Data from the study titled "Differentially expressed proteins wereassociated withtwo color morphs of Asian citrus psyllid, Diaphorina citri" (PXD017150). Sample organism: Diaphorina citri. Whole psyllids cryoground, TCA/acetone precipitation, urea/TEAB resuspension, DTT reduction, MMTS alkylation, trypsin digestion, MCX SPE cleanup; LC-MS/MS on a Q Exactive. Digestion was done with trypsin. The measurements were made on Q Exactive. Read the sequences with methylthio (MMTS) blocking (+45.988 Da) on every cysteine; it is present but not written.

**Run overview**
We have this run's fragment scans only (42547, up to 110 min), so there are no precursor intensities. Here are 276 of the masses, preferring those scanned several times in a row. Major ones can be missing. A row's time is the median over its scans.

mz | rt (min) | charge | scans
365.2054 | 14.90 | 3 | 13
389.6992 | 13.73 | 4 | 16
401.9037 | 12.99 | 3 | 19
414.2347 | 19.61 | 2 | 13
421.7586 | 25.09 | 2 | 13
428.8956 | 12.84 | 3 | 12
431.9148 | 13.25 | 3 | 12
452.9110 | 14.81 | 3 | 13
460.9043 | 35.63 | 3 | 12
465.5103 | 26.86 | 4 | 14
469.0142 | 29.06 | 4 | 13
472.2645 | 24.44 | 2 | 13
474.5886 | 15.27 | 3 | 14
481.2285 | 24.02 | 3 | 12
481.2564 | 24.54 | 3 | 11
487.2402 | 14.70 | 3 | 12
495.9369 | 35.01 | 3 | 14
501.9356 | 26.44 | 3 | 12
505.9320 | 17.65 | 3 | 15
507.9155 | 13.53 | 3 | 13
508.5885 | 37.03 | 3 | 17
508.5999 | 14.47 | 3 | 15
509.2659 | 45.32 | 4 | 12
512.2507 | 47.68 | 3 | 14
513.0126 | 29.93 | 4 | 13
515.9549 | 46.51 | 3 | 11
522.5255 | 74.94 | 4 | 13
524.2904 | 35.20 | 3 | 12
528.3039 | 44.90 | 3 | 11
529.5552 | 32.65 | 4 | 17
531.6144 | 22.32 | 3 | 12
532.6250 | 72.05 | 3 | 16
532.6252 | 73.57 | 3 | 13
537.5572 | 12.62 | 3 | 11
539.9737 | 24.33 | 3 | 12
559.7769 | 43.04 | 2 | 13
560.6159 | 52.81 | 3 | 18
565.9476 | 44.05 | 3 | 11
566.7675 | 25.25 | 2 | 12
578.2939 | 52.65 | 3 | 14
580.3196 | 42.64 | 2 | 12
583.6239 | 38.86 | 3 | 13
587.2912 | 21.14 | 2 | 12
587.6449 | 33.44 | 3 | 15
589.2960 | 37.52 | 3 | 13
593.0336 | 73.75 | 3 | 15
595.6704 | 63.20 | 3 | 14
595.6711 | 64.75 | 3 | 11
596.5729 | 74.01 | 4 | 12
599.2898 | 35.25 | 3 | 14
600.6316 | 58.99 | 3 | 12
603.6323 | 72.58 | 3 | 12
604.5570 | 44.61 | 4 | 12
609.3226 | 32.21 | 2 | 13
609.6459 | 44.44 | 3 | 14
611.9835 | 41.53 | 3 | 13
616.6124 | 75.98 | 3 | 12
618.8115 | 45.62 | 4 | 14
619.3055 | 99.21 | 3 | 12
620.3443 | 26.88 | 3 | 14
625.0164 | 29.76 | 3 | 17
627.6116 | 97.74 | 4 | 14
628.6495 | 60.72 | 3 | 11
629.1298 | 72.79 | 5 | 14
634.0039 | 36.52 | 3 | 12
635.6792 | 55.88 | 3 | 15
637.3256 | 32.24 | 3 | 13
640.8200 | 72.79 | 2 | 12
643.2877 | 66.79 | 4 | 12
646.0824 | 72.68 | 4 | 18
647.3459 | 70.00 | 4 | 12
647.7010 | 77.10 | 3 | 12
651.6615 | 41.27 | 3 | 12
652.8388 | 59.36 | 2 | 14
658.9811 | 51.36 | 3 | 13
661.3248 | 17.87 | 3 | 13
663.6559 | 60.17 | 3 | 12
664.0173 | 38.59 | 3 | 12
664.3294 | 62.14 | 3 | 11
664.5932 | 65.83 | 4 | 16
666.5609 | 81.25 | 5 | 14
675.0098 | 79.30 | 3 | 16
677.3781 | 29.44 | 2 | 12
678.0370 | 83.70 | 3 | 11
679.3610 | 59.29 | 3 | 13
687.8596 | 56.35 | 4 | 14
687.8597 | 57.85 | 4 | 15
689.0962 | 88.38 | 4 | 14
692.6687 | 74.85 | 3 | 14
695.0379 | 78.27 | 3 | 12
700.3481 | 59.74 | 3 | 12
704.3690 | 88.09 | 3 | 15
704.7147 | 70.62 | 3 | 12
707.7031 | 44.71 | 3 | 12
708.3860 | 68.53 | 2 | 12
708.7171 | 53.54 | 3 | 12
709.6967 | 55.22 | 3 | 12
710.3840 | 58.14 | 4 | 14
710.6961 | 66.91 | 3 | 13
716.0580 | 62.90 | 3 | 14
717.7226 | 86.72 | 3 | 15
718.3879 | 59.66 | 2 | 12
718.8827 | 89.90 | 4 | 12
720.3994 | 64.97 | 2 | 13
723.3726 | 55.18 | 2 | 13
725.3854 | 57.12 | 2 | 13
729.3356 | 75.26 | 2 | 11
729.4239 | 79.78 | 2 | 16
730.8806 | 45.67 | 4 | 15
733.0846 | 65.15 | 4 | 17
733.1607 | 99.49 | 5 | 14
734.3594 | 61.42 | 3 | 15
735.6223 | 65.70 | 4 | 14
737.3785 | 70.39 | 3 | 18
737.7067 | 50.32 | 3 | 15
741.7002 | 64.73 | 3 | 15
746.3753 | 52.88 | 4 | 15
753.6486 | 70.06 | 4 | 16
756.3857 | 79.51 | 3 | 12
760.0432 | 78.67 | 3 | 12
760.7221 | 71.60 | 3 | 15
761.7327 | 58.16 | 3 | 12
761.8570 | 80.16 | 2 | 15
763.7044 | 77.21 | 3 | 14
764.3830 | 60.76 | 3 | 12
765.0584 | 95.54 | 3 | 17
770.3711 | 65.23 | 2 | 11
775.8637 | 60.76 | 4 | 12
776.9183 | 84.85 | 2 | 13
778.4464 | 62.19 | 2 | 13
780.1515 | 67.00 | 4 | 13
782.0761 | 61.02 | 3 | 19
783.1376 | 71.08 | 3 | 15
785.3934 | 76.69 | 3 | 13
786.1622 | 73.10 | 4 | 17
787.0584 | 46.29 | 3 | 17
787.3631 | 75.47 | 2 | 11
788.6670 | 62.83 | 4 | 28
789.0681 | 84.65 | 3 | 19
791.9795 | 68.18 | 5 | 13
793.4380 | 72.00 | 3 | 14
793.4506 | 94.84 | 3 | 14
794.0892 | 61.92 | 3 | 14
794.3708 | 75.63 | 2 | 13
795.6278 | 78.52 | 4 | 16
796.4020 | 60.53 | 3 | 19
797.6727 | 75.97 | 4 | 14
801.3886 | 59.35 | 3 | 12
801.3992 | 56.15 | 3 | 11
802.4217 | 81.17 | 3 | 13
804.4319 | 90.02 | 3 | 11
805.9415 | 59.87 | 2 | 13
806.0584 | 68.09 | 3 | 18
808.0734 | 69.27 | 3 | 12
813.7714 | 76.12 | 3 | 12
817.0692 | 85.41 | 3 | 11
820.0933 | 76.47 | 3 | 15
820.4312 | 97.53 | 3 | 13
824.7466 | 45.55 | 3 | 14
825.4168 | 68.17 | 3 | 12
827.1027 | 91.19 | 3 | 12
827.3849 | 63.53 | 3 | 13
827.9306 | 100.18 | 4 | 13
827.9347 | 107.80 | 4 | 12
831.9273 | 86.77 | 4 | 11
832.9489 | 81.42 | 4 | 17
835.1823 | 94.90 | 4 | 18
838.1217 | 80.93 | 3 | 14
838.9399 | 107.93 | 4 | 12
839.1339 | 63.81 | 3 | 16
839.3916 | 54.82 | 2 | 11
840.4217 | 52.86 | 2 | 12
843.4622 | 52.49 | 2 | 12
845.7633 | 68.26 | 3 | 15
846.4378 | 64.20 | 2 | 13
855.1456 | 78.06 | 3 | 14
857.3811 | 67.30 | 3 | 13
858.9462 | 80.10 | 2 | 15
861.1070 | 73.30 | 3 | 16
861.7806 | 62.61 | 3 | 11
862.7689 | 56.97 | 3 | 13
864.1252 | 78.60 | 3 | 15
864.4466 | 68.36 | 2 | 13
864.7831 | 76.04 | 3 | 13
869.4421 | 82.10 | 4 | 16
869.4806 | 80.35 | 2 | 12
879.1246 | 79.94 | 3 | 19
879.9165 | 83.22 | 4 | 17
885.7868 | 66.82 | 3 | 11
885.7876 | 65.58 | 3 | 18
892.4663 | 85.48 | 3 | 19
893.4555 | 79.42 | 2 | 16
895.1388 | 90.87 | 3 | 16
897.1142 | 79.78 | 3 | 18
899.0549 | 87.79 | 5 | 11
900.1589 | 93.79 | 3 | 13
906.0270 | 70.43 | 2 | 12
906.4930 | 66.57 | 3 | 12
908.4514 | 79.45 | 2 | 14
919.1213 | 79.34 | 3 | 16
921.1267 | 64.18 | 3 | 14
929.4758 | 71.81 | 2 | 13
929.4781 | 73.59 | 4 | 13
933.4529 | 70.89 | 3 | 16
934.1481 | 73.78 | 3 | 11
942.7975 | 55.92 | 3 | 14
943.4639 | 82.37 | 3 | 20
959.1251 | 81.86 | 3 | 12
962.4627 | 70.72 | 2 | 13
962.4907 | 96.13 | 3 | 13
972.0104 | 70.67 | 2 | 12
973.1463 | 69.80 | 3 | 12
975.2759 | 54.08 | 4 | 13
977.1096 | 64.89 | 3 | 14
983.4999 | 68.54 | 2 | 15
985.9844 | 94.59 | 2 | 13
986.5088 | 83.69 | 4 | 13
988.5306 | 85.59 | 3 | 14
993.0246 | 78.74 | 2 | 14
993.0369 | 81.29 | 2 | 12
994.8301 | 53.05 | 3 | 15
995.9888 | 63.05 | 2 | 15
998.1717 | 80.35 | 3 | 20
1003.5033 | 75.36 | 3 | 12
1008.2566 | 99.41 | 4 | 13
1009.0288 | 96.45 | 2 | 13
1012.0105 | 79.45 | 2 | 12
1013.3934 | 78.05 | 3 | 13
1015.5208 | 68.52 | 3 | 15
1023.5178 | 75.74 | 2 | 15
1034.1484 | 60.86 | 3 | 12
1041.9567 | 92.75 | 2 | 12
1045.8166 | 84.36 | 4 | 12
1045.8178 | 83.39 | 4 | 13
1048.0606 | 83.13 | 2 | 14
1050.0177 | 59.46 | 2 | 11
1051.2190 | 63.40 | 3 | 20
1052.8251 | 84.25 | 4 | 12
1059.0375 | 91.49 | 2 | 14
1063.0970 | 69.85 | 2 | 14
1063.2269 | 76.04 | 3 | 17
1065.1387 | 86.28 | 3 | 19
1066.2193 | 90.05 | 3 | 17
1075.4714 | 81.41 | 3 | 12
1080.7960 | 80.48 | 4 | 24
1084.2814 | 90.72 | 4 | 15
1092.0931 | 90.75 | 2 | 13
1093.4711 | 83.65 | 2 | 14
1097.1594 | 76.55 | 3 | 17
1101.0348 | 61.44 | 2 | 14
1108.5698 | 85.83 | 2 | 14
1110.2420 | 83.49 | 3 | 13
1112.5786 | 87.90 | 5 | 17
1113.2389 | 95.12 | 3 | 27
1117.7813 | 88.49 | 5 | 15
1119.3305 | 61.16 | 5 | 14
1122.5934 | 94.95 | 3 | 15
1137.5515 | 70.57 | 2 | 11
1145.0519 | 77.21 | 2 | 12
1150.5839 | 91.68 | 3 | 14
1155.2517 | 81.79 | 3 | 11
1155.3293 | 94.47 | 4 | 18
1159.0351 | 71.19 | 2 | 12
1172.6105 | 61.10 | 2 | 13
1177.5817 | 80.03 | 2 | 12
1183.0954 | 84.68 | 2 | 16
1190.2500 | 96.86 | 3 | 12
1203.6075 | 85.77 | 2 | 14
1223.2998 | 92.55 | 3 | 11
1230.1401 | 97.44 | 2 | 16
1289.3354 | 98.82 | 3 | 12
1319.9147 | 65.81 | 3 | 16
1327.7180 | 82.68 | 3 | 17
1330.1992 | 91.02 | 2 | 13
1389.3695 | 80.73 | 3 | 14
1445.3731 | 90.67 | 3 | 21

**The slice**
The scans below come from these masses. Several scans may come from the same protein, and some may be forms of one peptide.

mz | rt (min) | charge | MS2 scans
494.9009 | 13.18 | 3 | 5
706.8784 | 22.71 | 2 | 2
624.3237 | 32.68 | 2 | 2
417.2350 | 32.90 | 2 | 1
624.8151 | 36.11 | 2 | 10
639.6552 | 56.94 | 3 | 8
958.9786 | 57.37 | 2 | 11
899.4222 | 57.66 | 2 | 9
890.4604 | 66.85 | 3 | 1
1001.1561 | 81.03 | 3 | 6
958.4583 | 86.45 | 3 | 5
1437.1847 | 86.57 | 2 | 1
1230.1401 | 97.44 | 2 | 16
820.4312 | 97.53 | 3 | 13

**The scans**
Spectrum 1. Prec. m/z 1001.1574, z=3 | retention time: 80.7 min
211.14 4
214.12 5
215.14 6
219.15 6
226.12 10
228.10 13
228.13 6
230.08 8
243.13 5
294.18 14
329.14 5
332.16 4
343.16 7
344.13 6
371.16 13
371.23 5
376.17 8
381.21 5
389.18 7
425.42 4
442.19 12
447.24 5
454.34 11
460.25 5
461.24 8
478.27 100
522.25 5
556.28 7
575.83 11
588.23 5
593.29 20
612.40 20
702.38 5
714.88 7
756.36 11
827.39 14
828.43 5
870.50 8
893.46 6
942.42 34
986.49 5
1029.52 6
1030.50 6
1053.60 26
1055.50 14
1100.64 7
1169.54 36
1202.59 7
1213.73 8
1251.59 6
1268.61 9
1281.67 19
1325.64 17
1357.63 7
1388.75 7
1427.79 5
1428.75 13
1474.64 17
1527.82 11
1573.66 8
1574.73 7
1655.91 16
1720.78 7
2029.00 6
Leading candidate: KVIISAPSADAPMFVCGVNLDAYDPSFK
P(correct): 99%
From: Glyceraldehyde-3-phosphate dehydrogenase (LOC103516640, A0A1S4EKC4)
Explained peaks: b2-NH3 211.14 | int(VN) 214.12 | int(NL) 228.13 | y2 294.18 | int(PSF) 332.16 | int(NLD) 343.16 | int(PSAD) 371.16 | int(PMF) 376.17 | y3 381.21 | int(PSADA) 442.19 | b4 454.34 | y4-H2O 460.25 | y4-NH3 461.24 | y4 478.27 | b12 2+ 575.83 | y5 593.29 | b6 612.40 | b14 2+ 714.88 | y6 756.36 | y7 827.39 | y8 942.42 | b11 1053.60 | y9 1055.50 | y10 1169.54 | y11-NH3 1251.59 | y11 1268.61 | b13 1281.67 | y12 1325.64 | b14 1428.75 | y13 1474.64 | b15 1527.82 | y15 1720.78

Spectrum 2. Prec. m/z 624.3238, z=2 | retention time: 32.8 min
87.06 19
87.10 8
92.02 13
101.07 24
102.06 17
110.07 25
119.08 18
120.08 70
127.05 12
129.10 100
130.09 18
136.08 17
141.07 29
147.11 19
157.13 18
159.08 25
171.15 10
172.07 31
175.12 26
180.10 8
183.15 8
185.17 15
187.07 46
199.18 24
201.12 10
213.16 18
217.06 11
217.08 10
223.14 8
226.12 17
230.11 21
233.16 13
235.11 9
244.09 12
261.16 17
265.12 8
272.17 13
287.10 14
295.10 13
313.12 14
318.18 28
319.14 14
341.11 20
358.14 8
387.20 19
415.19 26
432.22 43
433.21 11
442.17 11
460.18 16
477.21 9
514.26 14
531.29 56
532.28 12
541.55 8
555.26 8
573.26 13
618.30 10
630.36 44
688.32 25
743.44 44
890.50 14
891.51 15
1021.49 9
Leading candidate: ADGNFLVVNGNK
P(correct): 99%
From: Glyceraldehyde-3-phosphate dehydrogenase (LOC103516640, A0A1S4EKC4)
Explained peaks: immonium N 87.06 | immonium F 120.08 | y1-H2O 129.10 | y1-NH3 130.09 | y1 147.11 | a2 159.08 | b2 187.07 | b3 244.09 | y2 261.16 | int(DGN) 287.10 | y3 318.18 | int(GNF) 319.14 | b4-NH3 341.11 | b4 358.14 | y4-NH3 415.19 | y4 432.22 | y5-NH3 514.26 | y5 531.29 | y6 630.36 | y7 743.44 | y8 890.50 | y8 13C 891.51

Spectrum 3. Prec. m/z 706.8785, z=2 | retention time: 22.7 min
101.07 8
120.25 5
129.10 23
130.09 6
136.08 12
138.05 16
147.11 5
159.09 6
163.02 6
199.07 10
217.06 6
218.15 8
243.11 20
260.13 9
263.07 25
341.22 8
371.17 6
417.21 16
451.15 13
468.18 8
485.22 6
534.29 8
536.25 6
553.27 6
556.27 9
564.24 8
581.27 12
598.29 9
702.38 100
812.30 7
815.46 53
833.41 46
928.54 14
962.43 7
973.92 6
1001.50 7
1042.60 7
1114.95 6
Leading candidate: GANQNIIPASTGAAK
P(correct): 99%
From: a variant or close relative of Glyceraldehyde-3-phosphate dehydrogenase (LOC103516640, A0A1S4EKC4)
Explained peaks: a2 101.07 | y1-H2O 129.10 | y1-NH3 130.09 | y1 147.11 | y2 218.15 | b3 243.11 | int(NII) 341.22 | b4 371.17 | b5-NH3 468.18 | b5 485.22 | y6 534.29 | b6-NH3 581.27 | b6 598.29 | y8 702.38 | y9 815.46 | y10 928.54 | y11 1042.60

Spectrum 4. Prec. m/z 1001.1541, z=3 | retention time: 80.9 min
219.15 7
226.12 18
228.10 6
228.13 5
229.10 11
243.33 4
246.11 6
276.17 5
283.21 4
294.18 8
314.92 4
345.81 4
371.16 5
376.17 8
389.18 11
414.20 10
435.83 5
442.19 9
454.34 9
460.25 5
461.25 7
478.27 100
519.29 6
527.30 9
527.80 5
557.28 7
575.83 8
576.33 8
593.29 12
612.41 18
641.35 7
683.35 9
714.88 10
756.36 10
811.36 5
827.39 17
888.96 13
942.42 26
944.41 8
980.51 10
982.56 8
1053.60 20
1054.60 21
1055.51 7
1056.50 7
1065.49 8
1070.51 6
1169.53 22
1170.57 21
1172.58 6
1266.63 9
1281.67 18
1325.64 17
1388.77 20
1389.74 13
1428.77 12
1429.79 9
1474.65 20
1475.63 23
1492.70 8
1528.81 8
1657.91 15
The same precursor as scan 1 and at about the same time. The peaks in common include scan 1's y5, y6, y7, y8, y9, y10, y12 and y13.
Leading candidate: KVIISAPSADAPMFVCGVNLDAYDPSFK
P(correct): 99%
From: Glyceraldehyde-3-phosphate dehydrogenase (LOC103516640, A0A1S4EKC4)
Explained peaks: int(NL) 228.13 | int(PM) 229.10 | y2-H2O 276.17 | y2 294.18 | int(PSAD) 371.16 | int(PMF) 376.17 | y7 2+ 414.20 | int(PSADA) 442.19 | b4 454.34 | y4-H2O 460.25 | y4 478.27 | b11 2+ 527.30 | b12 2+ 575.83 | b12 2+ 13C 576.33 | y5 593.29 | b6 612.41 | b13 2+ 641.35 | b14 2+ 714.88 | y6 756.36 | y7 827.39 | y8 942.42 | b10 982.56 | b11 1053.60 | b11 13C 1054.60 | y9 1055.51 | y9 13C 1056.50 | y10 1169.53 | b13 1281.67 | y12 1325.64 | b14 1428.77 | y13 1474.65

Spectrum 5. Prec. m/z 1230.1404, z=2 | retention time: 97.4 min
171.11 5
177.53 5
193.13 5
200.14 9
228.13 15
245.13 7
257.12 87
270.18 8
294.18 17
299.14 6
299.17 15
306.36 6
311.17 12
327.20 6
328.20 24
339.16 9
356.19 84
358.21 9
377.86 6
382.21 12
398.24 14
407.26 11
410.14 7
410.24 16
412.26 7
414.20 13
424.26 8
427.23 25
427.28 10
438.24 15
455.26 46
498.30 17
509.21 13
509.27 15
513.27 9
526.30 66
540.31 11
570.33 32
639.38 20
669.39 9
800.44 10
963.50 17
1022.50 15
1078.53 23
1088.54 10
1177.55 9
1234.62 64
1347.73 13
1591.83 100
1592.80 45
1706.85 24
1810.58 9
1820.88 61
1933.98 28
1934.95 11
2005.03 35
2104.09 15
Leading candidate: GAQVVAINDPFIGVDYMVYLFK
P(correct): 99%
From: Glyceraldehyde-3-phosphate dehydrogenase (LOC103516640, A0A1S4EKC4)
Explained peaks: int(VA) 171.11 | int(QV-CO) 200.14 | int(QV) 228.13 | int(PF) 245.13 | b3 257.12 | int(VVA) 270.18 | y2 294.18 | int(AQV) 299.17 | a4 328.20 | b4-NH3 339.16 | b4 356.19 | int(PFI) 358.21 | int(AQVV) 398.24 | y3 407.26 | int(DYM) 410.14 | int(AIND) 414.20 | b5-NH3 438.24 | b5 455.26 | a6 498.30 | int(VDYM) 509.21 | b6-NH3 509.27 | b6 526.30 | y4 570.33 | b7 639.38 | y5 669.39 | y6 800.44 | y7 963.50 | y8 1078.53 | y10 1234.62 | y11 1347.73 | y13 1591.83 | y14 1706.85 | y15 1820.88 | y16 1933.98 | y17 2005.03 | y18 2104.09

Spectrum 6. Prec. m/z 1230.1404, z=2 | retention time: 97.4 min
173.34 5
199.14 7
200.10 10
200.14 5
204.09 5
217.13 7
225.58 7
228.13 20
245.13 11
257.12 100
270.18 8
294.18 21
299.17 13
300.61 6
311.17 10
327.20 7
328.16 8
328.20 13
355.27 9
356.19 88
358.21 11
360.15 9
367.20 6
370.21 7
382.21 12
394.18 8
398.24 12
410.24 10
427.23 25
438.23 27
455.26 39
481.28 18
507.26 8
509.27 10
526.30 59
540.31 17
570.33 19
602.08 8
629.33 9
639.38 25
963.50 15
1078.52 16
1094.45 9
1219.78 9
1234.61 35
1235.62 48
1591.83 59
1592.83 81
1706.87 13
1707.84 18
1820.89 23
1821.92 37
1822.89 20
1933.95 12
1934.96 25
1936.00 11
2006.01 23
Same precursor as scan 5 and at about the same time. Recurring here: that scan's y2, y4, y7, y8, y10, y13, y14 and y15.
Leading candidate: GAQVVAINDPFIGVDYMVYLFK
P(correct): 99%
From: Glyceraldehyde-3-phosphate dehydrogenase (LOC103516640, A0A1S4EKC4)
Explained peaks: int(VV) 199.14 | int(AQ) 200.10 | int(QV-CO) 200.14 | int(PF-CO) 217.13 | int(QV) 228.13 | int(PF) 245.13 | b3 257.12 | int(VVA) 270.18 | y2 294.18 | int(AQV) 299.17 | int(QVV) 327.20 | a4 328.20 | b4 356.19 | int(PFI) 358.21 | int(DPF) 360.15 | int(YMV) 394.18 | int(AQVV) 398.24 | b5-NH3 438.23 | b5 455.26 | int(MVYL) 507.26 | b6-NH3 509.27 | b6 526.30 | y4 570.33 | int(PFIGVD) 629.33 | b7 639.38 | y7 963.50 | y8 1078.52 | y10 1234.61 | y10 13C 1235.62 | y13 1591.83 | y13 13C 1592.83 | y14 1706.87 | y15 1820.89

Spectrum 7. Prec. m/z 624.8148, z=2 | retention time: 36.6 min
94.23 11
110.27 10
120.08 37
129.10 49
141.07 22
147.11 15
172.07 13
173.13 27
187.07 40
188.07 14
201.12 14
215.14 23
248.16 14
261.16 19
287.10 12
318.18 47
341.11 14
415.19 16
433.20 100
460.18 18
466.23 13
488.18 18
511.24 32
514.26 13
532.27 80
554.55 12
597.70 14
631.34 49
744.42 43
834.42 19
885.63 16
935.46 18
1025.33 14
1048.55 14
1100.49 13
Against scan 2, the neutral mass is about 0.98 Da heavier. Shared peaks include scan 2's b2, y1, y2 and y3. Shifted by that mass: that scan's y4 to 433.20, y5 to 532.27, y6 to 631.34, y7 to 744.42.
Leading candidate: ADGNFLVVN[+0.9840]GNK
P(correct): 99%
From: Glyceraldehyde-3-phosphate dehydrogenase (LOC103516640, A0A1S4EKC4)
Explained peaks: immonium F 120.08 | y1-H2O 129.10 | y1 147.11 | int(GN) 172.07 | b2 187.07 | y2 261.16 | int(DGN) 287.10 | y3 318.18 | b4-NH3 341.11 | y4-H2O 415.19 | y4 433.20 | b5-NH3 488.18 | y5 532.27 | y6 631.34 | y7 744.42

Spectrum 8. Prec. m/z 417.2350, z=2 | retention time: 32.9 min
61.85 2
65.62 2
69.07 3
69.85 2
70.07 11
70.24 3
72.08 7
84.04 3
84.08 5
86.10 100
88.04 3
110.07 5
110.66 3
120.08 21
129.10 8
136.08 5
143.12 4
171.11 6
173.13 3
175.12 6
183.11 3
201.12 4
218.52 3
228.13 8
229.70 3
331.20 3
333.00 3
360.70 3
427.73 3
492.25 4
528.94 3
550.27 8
Leading candidate: IGINGFGR
P(correct): 40%
From: Glyceraldehyde-3-phosphate dehydrogenase (LOC103516640, A0A1S4EKC4), if the peptide is right
Explained peaks: immonium L/I 86.10 | immonium F 120.08 | a2 143.12 | b2 171.11 | y1 175.12 | int(IN) 228.13 | y7 2+ 360.70 | y5 550.27

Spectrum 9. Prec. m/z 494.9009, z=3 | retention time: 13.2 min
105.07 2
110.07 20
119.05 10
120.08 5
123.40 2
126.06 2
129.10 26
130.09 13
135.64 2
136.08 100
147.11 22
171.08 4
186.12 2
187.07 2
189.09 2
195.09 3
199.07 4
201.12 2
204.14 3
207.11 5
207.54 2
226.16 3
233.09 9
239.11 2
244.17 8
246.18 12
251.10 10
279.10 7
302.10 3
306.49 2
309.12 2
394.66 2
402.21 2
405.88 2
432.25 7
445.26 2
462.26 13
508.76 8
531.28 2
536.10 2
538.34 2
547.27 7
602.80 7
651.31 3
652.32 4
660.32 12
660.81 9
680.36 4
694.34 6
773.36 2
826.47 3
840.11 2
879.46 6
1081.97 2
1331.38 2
Leading candidate: YDSTHGKFN[+0.9840]GEVK
P(correct): 99%
From: Glyceraldehyde-3-phosphate dehydrogenase (LOC103516640, A0A1S4EKC4)
Explained peaks: immonium H 110.07 | immonium F 120.08 | y1-H2O 129.10 | y1-NH3 130.09 | immonium Y 136.08 | y1 147.11 | int(ST-H2O) 171.08 | int(GK) 186.12 | int(GE) 187.07 | int(ST) 189.09 | int(HG) 195.09 | int(TH) 239.11 | y2 246.18 | a2 251.10 | b2 279.10 | int(N[+0.9840]GE) 302.10 | y4 432.25 | y9 2+ 508.76 | y5 547.27 | y11 2+ 602.80 | y12-H2O 2+ 651.31 | y12 2+ 660.32 | y6 694.34 | y8 879.46

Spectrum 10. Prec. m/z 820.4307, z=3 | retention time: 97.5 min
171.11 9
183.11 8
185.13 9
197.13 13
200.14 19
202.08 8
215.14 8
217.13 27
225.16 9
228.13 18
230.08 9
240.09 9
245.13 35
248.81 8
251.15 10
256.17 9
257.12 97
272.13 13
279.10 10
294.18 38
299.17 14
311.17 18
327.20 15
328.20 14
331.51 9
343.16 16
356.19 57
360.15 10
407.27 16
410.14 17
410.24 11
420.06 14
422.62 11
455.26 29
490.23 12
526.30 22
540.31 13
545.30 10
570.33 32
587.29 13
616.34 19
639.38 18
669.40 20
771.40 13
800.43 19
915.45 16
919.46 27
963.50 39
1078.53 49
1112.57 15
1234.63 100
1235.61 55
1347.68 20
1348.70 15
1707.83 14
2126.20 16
The same neutral mass as scan 5, at another charge and at about the same time. Recurring here: that scan's y2, y3, y4, y5, y6, y7, y8 and y10.
Leading candidate: GAQVVAINDPFIGVDYMVYLFK
P(correct): 99%
From: Glyceraldehyde-3-phosphate dehydrogenase (LOC103516640, A0A1S4EKC4)
Explained peaks: int(VA) 171.11 | int(AI) 185.13 | int(QV-CO) 200.14 | int(ND-CO) 202.08 | int(PF-CO) 217.13 | int(QV) 228.13 | int(ND) 230.08 | b3-NH3 240.09 | int(PF) 245.13 | b3 257.12 | int(GVD) 272.13 | int(DY) 279.10 | y2 294.18 | int(AQV) 299.17 | int(QVV) 327.20 | a4 328.20 | int(IND) 343.16 | b4 356.19 | int(DPF) 360.15 | y3 407.27 | int(DYM) 410.14 | b5 455.26 | b6 526.30 | y4 570.33 | b7 639.38 | y5 669.40 | y6 800.43 | y7 963.50 | y8 1078.53 | b11 1112.57 | y10 1234.63

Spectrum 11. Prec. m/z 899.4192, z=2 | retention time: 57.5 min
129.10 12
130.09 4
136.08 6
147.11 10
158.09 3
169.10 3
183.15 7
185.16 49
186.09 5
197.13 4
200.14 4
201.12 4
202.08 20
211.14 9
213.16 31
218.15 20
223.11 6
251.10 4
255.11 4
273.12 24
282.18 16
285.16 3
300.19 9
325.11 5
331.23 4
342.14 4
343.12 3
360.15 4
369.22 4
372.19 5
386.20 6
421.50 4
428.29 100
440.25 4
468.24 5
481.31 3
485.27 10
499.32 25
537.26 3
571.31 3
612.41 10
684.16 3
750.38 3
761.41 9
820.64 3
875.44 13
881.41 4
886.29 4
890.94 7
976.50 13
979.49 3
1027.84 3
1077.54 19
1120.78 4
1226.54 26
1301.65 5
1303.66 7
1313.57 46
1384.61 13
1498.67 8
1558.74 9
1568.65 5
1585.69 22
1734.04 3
Leading candidate: VISNASCTTNCLAPLAK
P(correct): 99%
From: Glyceraldehyde-3-phosphate dehydrogenase (LOC103516640, A0A1S4EKC4)
Explained peaks: y1-H2O 129.10 | y1-NH3 130.09 | y1 147.11 | int(NA-CO) 158.09 | int(AP) 169.10 | int(PL-CO) 183.15 | a2 185.16 | int(NA) 186.09 | y2-H2O 200.14 | y2-NH3 201.12 | int(SN) 202.08 | int(PL) 211.14 | b2 213.16 | y2 218.15 | int(SNA-H2O) 255.11 | int(SNA) 273.12 | b3-H2O 282.18 | b3 300.19 | y3 331.23 | int(SNAS) 360.15 | int(ISNA) 386.20 | y4 428.29 | b5-NH3 468.24 | b5 485.27 | y5 499.32 | y6 612.41 | y7 761.41 | y8 875.44 | y9 976.50 | y10 1077.54 | y11 1226.54 | y12 1313.57 | y13 1384.61 | y15-NH3 1568.65 | y15 1585.69

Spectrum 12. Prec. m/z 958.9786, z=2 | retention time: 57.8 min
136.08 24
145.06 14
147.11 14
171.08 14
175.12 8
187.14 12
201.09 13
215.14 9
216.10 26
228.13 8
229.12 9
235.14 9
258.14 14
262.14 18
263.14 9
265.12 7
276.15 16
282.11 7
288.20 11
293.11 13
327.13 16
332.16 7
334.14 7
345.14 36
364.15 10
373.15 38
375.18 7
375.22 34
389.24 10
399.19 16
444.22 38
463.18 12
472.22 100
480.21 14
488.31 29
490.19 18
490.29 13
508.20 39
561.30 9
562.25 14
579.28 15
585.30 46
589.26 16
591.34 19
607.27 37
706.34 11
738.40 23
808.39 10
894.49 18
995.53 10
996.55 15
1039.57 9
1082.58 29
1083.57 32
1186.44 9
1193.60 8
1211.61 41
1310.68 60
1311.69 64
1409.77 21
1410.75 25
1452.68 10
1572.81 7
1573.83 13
Leading candidate: SGAEYVVESTGVFTTIEK
P(correct): 99%
From: Glyceraldehyde-3-phosphate dehydrogenase (LOC103516640, A0A1S4EKC4)
Explained peaks: immonium Y 136.08 | b2 145.06 | y1 147.11 | int(TI-CO) 187.14 | int(AE) 201.09 | int(TI) 215.14 | b3 216.10 | int(VE) 229.12 | int(YV-CO) 235.14 | y2-H2O 258.14 | int(YV) 263.14 | int(EY-CO) 265.12 | y2 276.15 | int(EY) 293.11 | b4-H2O 327.13 | b4 345.14 | int(AEY) 364.15 | y3 389.24 | a5 480.21 | b5-H2O 490.19 | y4 490.29 | b5 508.20 | a6 579.28 | b6-H2O 589.26 | y5 591.34 | b6 607.27 | b7 706.34 | y6 738.40 | y8 894.49 | y9 995.53 | y10 1082.58 | y10 13C 1083.57 | y11-H2O 1193.60 | y11 1211.61 | y12 1310.68 | y12 13C 1311.69 | y13 1409.77 | y14 1572.81

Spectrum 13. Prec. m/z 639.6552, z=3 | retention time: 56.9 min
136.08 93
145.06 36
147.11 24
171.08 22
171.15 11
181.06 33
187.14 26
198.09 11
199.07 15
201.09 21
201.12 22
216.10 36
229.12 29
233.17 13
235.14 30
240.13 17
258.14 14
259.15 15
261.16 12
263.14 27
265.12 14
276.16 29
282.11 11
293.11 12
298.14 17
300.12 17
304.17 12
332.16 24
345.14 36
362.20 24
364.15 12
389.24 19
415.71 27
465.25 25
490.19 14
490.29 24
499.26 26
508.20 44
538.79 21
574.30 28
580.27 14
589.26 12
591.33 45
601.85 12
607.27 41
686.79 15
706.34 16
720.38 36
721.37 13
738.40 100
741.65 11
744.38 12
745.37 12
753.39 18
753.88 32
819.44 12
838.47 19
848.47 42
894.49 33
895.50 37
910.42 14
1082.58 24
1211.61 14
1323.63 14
Same neutral mass as scan 12, in a different charge state. Shared peaks include scan 12's y2, y3, y4, y5, y6, y8, y10 and y11.
Leading candidate: SGAEYVVESTGVFTTIEK
P(correct): 99%
From: Glyceraldehyde-3-phosphate dehydrogenase (LOC103516640, A0A1S4EKC4)
Explained peaks: immonium Y 136.08 | b2 145.06 | y1 147.11 | b3-H2O 198.09 | int(AE) 201.09 | int(VE-CO) 201.12 | b3 216.10 | int(VE) 229.12 | int(YV-CO) 235.14 | y2-H2O 258.14 | int(YV) 263.14 | int(EY-CO) 265.12 | y2 276.16 | int(EY) 293.11 | b4 345.14 | int(AEY) 364.15 | y3 389.24 | b5-H2O 490.19 | y4 490.29 | b5 508.20 | b6-H2O 589.26 | y5 591.33 | b6 607.27 | b7 706.34 | y6 738.40 | y8 894.49 | y8 13C 895.50 | y10 1082.58 | y11 1211.61

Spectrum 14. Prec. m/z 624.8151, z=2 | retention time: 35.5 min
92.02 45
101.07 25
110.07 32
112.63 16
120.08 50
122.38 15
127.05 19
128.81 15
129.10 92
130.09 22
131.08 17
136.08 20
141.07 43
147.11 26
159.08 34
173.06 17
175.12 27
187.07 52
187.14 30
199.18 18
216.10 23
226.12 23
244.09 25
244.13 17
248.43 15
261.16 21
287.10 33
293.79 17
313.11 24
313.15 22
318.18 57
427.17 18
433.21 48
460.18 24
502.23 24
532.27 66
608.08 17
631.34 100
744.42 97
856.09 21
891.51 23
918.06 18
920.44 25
Same precursor as scan 7. Recurring here: that scan's b2, y1, y2, y3, y4, y5, y6 and y7.
Leading candidate: ADGNFLVVN[+0.9840]GNK
P(correct): 99%
From: Glyceraldehyde-3-phosphate dehydrogenase (LOC103516640, A0A1S4EKC4)
Explained peaks: immonium F 120.08 | y1-H2O 129.10 | y1-NH3 130.09 | y1 147.11 | a2 159.08 | int(DG) 173.06 | b2 187.07 | a3 216.10 | b3 244.09 | y2-NH3 244.13 | y2 261.16 | int(DGN) 287.10 | y3 318.18 | y4 433.21 | y5 532.27 | y6 631.34 | y7 744.42

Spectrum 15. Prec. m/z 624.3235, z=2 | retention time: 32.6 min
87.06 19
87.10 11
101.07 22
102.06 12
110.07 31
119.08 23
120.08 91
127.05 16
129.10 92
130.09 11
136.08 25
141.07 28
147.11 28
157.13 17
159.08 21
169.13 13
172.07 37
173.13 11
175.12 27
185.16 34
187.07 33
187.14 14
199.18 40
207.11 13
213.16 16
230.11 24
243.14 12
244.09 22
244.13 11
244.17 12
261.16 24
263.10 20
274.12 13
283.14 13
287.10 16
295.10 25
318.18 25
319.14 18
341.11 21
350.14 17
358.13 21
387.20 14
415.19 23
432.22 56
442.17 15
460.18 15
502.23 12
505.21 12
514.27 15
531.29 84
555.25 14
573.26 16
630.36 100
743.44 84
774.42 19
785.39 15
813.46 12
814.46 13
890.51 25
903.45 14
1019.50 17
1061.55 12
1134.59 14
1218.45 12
Same precursor as scan 2 and at about the same time. Shared peaks include scan 2's y1, y2, y3, y4, y5, y6, y7 and y8.
Leading candidate: ADGNFLVVNGNK
P(correct): 99%
From: Glyceraldehyde-3-phosphate dehydrogenase (LOC103516640, A0A1S4EKC4)
Explained peaks: immonium N 87.06 | immonium F 120.08 | y1-H2O 129.10 | y1-NH3 130.09 | y1 147.11 | a2 159.08 | int(GN) 172.07 | int(LV-CO) 185.16 | b2 187.07 | int(LV) 213.16 | b3 244.09 | y2-NH3 244.13 | y2 261.16 | int(DGN) 287.10 | y3 318.18 | int(GNF) 319.14 | b4-NH3 341.11 | b4 358.13 | y4-NH3 415.19 | y4 432.22 | b5 505.21 | y5-NH3 514.27 | y5 531.29 | y6 630.36 | y7 743.44 | y8 890.51 | y10 1061.55

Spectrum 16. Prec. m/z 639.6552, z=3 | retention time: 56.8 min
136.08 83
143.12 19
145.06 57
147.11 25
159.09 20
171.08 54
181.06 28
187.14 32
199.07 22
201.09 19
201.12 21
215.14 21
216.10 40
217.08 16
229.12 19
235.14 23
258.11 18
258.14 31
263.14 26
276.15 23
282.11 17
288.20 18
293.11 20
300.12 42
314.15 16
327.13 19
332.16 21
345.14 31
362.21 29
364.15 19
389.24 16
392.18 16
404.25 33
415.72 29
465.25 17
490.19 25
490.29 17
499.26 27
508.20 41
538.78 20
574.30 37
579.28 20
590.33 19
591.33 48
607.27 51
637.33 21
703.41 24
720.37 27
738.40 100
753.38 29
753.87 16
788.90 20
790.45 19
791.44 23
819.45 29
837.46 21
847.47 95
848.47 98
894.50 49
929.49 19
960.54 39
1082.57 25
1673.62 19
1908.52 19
Same precursor as scan 13 and at about the same time. Recurring here: scan 13's y1, y2, y3, y4, y5, y6, y8 and y10.
Leading candidate: SGAEYVVESTGVFTTIEK
P(correct): 99%
From: Glyceraldehyde-3-phosphate dehydrogenase (LOC103516640, A0A1S4EKC4)
Explained peaks: immonium Y 136.08 | b2 145.06 | y1 147.11 | b3 216.10 | int(GAE) 258.11 | y2-H2O 258.14 | y2 276.15 | b4-H2O 327.13 | b4 345.14 | int(YVV) 362.21 | int(AEY) 364.15 | y3 389.24 | int(EYV) 392.18 | b5-H2O 490.19 | y4 490.29 | b5 508.20 | y5-NH3 574.30 | y5 591.33 | b6 607.27 | y6 738.40 | y7 837.46 | y8 894.50 | y10 1082.57
Another precursor seems to contribute: ESTLGSLWSGIK, 2+, precursor 639.34. Ions: b2 217.08 | y4 404.25 | y5 590.33 | y6 703.41 | y8 847.47 | y9 960.54

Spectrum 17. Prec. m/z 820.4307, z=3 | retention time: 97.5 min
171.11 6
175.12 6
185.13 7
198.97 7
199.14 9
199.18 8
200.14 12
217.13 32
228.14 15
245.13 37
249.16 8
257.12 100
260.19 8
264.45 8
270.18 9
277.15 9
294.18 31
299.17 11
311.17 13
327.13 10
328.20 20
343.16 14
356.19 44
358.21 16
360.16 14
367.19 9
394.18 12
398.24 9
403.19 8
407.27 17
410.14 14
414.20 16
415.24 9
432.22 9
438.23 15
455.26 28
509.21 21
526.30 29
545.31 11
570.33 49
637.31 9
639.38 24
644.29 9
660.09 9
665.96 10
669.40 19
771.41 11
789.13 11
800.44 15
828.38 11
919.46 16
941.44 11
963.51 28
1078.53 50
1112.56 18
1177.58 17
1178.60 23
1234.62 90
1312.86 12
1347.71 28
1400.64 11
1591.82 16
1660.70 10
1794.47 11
The same precursor as scan 10 and at about the same time. Shared peaks include scan 10's y2, y3, y4, y5, y6, y7, y8 and y10.
Leading candidate: GAQVVAINDPFIGVDYMVYLFK
P(correct): 99%
From: Glyceraldehyde-3-phosphate dehydrogenase (LOC103516640, A0A1S4EKC4)
Explained peaks: int(VA) 171.11 | int(AI) 185.13 | int(VV) 199.14 | int(QV-CO) 200.14 | int(PF-CO) 217.13 | int(QV) 228.14 | int(PF) 245.13 | b3 257.12 | int(VVA) 270.18 | y2-NH3 277.15 | y2 294.18 | int(AQV) 299.17 | int(NDP) 327.13 | a4 328.20 | int(IND) 343.16 | b4 356.19 | int(PFI) 358.21 | int(DPF) 360.16 | int(YMV) 394.18 | y3 407.27 | int(DYM) 410.14 | int(AIND) 414.20 | b5-NH3 438.23 | b5 455.26 | int(VDYM) 509.21 | b6 526.30 | y4 570.33 | b7 639.38 | y5 669.40 | y6 800.44 | y7 963.51 | y8 1078.53 | b11 1112.56 | y10 1234.62 | y11 1347.71 | y13 1591.82

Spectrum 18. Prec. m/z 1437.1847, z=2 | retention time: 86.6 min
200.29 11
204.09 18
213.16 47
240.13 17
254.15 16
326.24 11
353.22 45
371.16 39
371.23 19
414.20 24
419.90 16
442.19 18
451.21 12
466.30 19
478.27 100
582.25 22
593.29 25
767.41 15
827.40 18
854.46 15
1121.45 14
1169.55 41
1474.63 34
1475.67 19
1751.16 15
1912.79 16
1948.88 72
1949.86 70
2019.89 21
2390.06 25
Against scan 4, the neutral mass is about 128.09 Da lighter. Recurring here: that scan's y4, y5, y7, y10 and y13.
Leading candidate: VIISAPSADAPMFVCGVNLDAYDPSFK
P(correct): 90%
From: Glyceraldehyde-3-phosphate dehydrogenase (LOC103516640, A0A1S4EKC4)
Explained peaks: b2 213.16 | b3 326.24 | int(PSAD) 371.16 | int(NLDA) 414.20 | int(PSADA) 442.19 | b5-H2O 466.30 | y4 478.27 | y5 593.29 | y7 827.40 | b9 854.46 | y10 1169.55 | y13 1474.63 | y17 1948.88 | y18 2019.89 | y22 2390.06

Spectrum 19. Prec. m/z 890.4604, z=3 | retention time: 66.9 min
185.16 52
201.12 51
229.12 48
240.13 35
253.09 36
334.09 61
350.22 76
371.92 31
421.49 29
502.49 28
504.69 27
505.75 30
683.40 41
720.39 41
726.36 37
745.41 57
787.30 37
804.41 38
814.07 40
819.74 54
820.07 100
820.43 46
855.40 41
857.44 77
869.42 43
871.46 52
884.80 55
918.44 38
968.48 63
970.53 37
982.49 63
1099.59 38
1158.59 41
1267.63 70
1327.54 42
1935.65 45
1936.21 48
Leading candidate: VIHDNFEIVE[+14.0157]GLMTTVHATTATQK
P(correct): 30%
Close rivals: VIHDNFE[+14.0157]IVEGLMTTVHATTATQK (5%)
Too few site-determining ions to place the modification firmly.
From: Glyceraldehyde-3-phosphate dehydrogenase (LOC103516640, A0A1S4EKC4), if the peptide is right
Explained peaks under the best match: a2 185.16 | b3 350.22 | y7 720.39 | b6 726.36 | y22 3+ 819.74 | y22 3+ 13C 820.07 | b7 855.40 | y8 857.44 | b8 968.48 | b11 1267.63

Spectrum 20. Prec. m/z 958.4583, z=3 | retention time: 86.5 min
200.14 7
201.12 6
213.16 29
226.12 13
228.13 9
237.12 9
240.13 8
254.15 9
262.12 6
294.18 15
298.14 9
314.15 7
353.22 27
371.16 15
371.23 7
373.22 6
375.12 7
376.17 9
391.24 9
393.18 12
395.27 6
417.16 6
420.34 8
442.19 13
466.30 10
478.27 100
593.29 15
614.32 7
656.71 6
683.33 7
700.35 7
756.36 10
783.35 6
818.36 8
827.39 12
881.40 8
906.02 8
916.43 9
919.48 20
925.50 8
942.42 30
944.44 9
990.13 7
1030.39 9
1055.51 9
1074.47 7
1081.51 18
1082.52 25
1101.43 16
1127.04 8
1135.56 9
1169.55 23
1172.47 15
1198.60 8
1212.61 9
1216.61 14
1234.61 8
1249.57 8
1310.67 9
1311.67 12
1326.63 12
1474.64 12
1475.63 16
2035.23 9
Same neutral mass as scan 18, in a different charge state and at about the same time. Recurring here: scan 18's b2, y4, y5, y7, y10 and y13.
Leading candidate: VIISAPSADAPMFVCGVNLDAYDPSFK
P(correct): 90%
From: Glyceraldehyde-3-phosphate dehydrogenase (LOC103516640, A0A1S4EKC4)
Explained peaks: b2 213.16 | y2 294.18 | int(PSAD) 371.16 | int(PMF) 376.17 | b4-H2O 395.27 | int(PSADA) 442.19 | b5-H2O 466.30 | y4 478.27 | y5 593.29 | y6 756.36 | y7 827.39 | b10 925.50 | y8 942.42 | y9 1055.51 | y10 1169.55 | y13 1474.64 | y13 13C 1475.63

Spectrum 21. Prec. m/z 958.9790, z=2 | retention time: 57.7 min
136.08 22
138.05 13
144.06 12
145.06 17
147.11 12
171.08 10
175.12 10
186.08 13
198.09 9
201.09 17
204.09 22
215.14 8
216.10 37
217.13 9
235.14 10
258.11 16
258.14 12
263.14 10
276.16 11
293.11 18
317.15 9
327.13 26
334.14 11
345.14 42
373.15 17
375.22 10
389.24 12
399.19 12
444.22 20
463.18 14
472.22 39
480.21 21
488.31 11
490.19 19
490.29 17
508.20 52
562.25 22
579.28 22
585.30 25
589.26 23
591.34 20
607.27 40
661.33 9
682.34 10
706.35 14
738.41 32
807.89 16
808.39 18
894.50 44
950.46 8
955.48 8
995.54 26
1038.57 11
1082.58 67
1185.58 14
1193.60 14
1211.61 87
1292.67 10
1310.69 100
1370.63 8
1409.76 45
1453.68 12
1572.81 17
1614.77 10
Same neutral mass as scan 13, in a different charge state. The peaks in common include that scan's y2, y3, y4, y5, y6, y8, y10 and y11.
Leading candidate: SGAEYVVESTGVFTTIEK
P(correct): 99%
From: Glyceraldehyde-3-phosphate dehydrogenase (LOC103516640, A0A1S4EKC4)
Explained peaks: immonium Y 136.08 | b2 145.06 | y1 147.11 | b3-H2O 198.09 | int(AE) 201.09 | int(TI) 215.14 | b3 216.10 | int(YV-CO) 235.14 | int(GAE) 258.11 | y2-H2O 258.14 | int(YV) 263.14 | y2 276.16 | int(EY) 293.11 | a4 317.15 | b4-H2O 327.13 | b4 345.14 | y3 389.24 | a5 480.21 | b5-H2O 490.19 | y4 490.29 | b5 508.20 | a6 579.28 | b6-H2O 589.26 | y5 591.34 | b6 607.27 | b7 706.35 | y6 738.41 | y8 894.50 | prec-NH3 2+ 950.46 | y9 995.54 | y10 1082.58 | y11-H2O 1193.60 | y11 1211.61 | y12-H2O 1292.67 | y12 1310.69 | y13 1409.76 | y14 1572.81

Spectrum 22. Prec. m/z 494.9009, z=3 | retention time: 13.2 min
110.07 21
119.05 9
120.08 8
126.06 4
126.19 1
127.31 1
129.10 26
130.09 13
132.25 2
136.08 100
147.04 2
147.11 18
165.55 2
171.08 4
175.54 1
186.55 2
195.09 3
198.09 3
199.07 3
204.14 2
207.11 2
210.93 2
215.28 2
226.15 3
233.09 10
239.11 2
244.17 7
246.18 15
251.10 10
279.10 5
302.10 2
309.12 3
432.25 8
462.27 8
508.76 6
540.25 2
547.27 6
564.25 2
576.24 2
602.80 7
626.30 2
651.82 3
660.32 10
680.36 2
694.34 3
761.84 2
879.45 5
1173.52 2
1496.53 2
Same precursor as scan 9 and at about the same time. The peaks in common include scan 9's y2, y4, y5, y6, y8, y9 2+, y11 2+ and y12 2+.
Leading candidate: YDSTHGKFN[+0.9840]GEVK
P(correct): 99%
From: Glyceraldehyde-3-phosphate dehydrogenase (LOC103516640, A0A1S4EKC4)
Explained peaks: immonium H 110.07 | immonium F 120.08 | y1-H2O 129.10 | y1-NH3 130.09 | immonium Y 136.08 | y1 147.11 | int(HG) 195.09 | int(TH) 239.11 | y2 246.18 | a2 251.10 | b2 279.10 | int(N[+0.9840]GE) 302.10 | y4 432.25 | y9 2+ 508.76 | y5 547.27 | y11 2+ 602.80 | y12 2+ 660.32 | y6 694.34 | y8 879.45

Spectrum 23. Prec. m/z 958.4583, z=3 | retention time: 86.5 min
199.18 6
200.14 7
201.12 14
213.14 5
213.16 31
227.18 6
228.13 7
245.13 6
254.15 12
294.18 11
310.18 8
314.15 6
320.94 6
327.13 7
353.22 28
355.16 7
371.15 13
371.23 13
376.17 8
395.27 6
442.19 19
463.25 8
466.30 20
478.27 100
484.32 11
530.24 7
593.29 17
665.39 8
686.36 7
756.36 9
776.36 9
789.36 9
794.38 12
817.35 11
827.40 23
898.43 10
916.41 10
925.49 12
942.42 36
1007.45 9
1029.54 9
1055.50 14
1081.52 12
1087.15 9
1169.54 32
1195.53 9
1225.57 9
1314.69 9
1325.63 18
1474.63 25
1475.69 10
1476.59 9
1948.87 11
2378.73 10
The same precursor as scan 20 and at about the same time. Recurring here: that scan's y4, y5, y6, y7, y8, y9, y10 and y13.
Leading candidate: VIISAPSADAPMFVCGVNLDAYDPSFK
P(correct): 99%
From: Glyceraldehyde-3-phosphate dehydrogenase (LOC103516640, A0A1S4EKC4)
Explained peaks: int(II-CO) 199.18 | int(NL-CO) 200.14 | int(IS) 201.12 | b2 213.16 | int(II) 227.18 | int(NL) 228.13 | y2 294.18 | int(PSAD) 371.15 | int(PMF) 376.17 | b4-H2O 395.27 | int(PSADA) 442.19 | b5-H2O 466.30 | y4 478.27 | b5 484.32 | y5 593.29 | y6 756.36 | y7 827.40 | b10 925.49 | y8 942.42 | y9 1055.50 | y10 1169.54 | y22 2+ 1195.53 | y12 1325.63 | y13 1474.63 | y17 1948.87

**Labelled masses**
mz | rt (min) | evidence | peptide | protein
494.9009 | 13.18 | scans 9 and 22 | YDSTHGKFN[+0.9840]GEVK | Glyceraldehyde-3-phosphate dehydrogenase (A0A1S4EKC4)
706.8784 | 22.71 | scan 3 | GANQNIIPASTGAAK | a variant or close relative of Glyceraldehyde-3-phosphate dehydrogenase (A0A1S4EKC4)
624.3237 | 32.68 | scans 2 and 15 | ADGNFLVVNGNK | Glyceraldehyde-3-phosphate dehydrogenase (A0A1S4EKC4)
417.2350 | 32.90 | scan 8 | IGINGFGR (only a guess) | Glyceraldehyde-3-phosphate dehydrogenase (A0A1S4EKC4), if the peptide is right
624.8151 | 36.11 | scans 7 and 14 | ADGNFLVVN[+0.9840]GNK | Glyceraldehyde-3-phosphate dehydrogenase (A0A1S4EKC4)
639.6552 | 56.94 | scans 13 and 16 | SGAEYVVESTGVFTTIEK | Glyceraldehyde-3-phosphate dehydrogenase (A0A1S4EKC4)
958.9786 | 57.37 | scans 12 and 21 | SGAEYVVESTGVFTTIEK | Glyceraldehyde-3-phosphate dehydrogenase (A0A1S4EKC4)
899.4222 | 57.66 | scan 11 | VISNASCTTNCLAPLAK | Glyceraldehyde-3-phosphate dehydrogenase (A0A1S4EKC4)
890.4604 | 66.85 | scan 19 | VIHDNFEIVE[+14.0157]GLMTTVHATTATQK (only a guess) | Glyceraldehyde-3-phosphate dehydrogenase (A0A1S4EKC4), if the peptide is right
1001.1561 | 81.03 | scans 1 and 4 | KVIISAPSADAPMFVCGVNLDAYDPSFK | Glyceraldehyde-3-phosphate dehydrogenase (A0A1S4EKC4)
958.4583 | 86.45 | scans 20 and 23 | VIISAPSADAPMFVCGVNLDAYDPSFK | Glyceraldehyde-3-phosphate dehydrogenase (A0A1S4EKC4)
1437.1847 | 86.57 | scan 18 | VIISAPSADAPMFVCGVNLDAYDPSFK | Glyceraldehyde-3-phosphate dehydrogenase (A0A1S4EKC4)
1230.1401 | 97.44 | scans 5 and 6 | GAQVVAINDPFIGVDYMVYLFK | Glyceraldehyde-3-phosphate dehydrogenase (A0A1S4EKC4)
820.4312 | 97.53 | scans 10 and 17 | GAQVVAINDPFIGVDYMVYLFK | Glyceraldehyde-3-phosphate dehydrogenase (A0A1S4EKC4)

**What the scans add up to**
- Scans 1, 2, 3, 4, 5, 6, 7, 9, 10, 11, 12, 13, 14, 15, 16, 17, 18, 20, 21, 22 and 23: 8 peptides of Glyceraldehyde-3-phosphate dehydrogenase (LOC103516640, A0A1S4EKC4) or of its close relatives. Scans 8 and 19 may belong here too.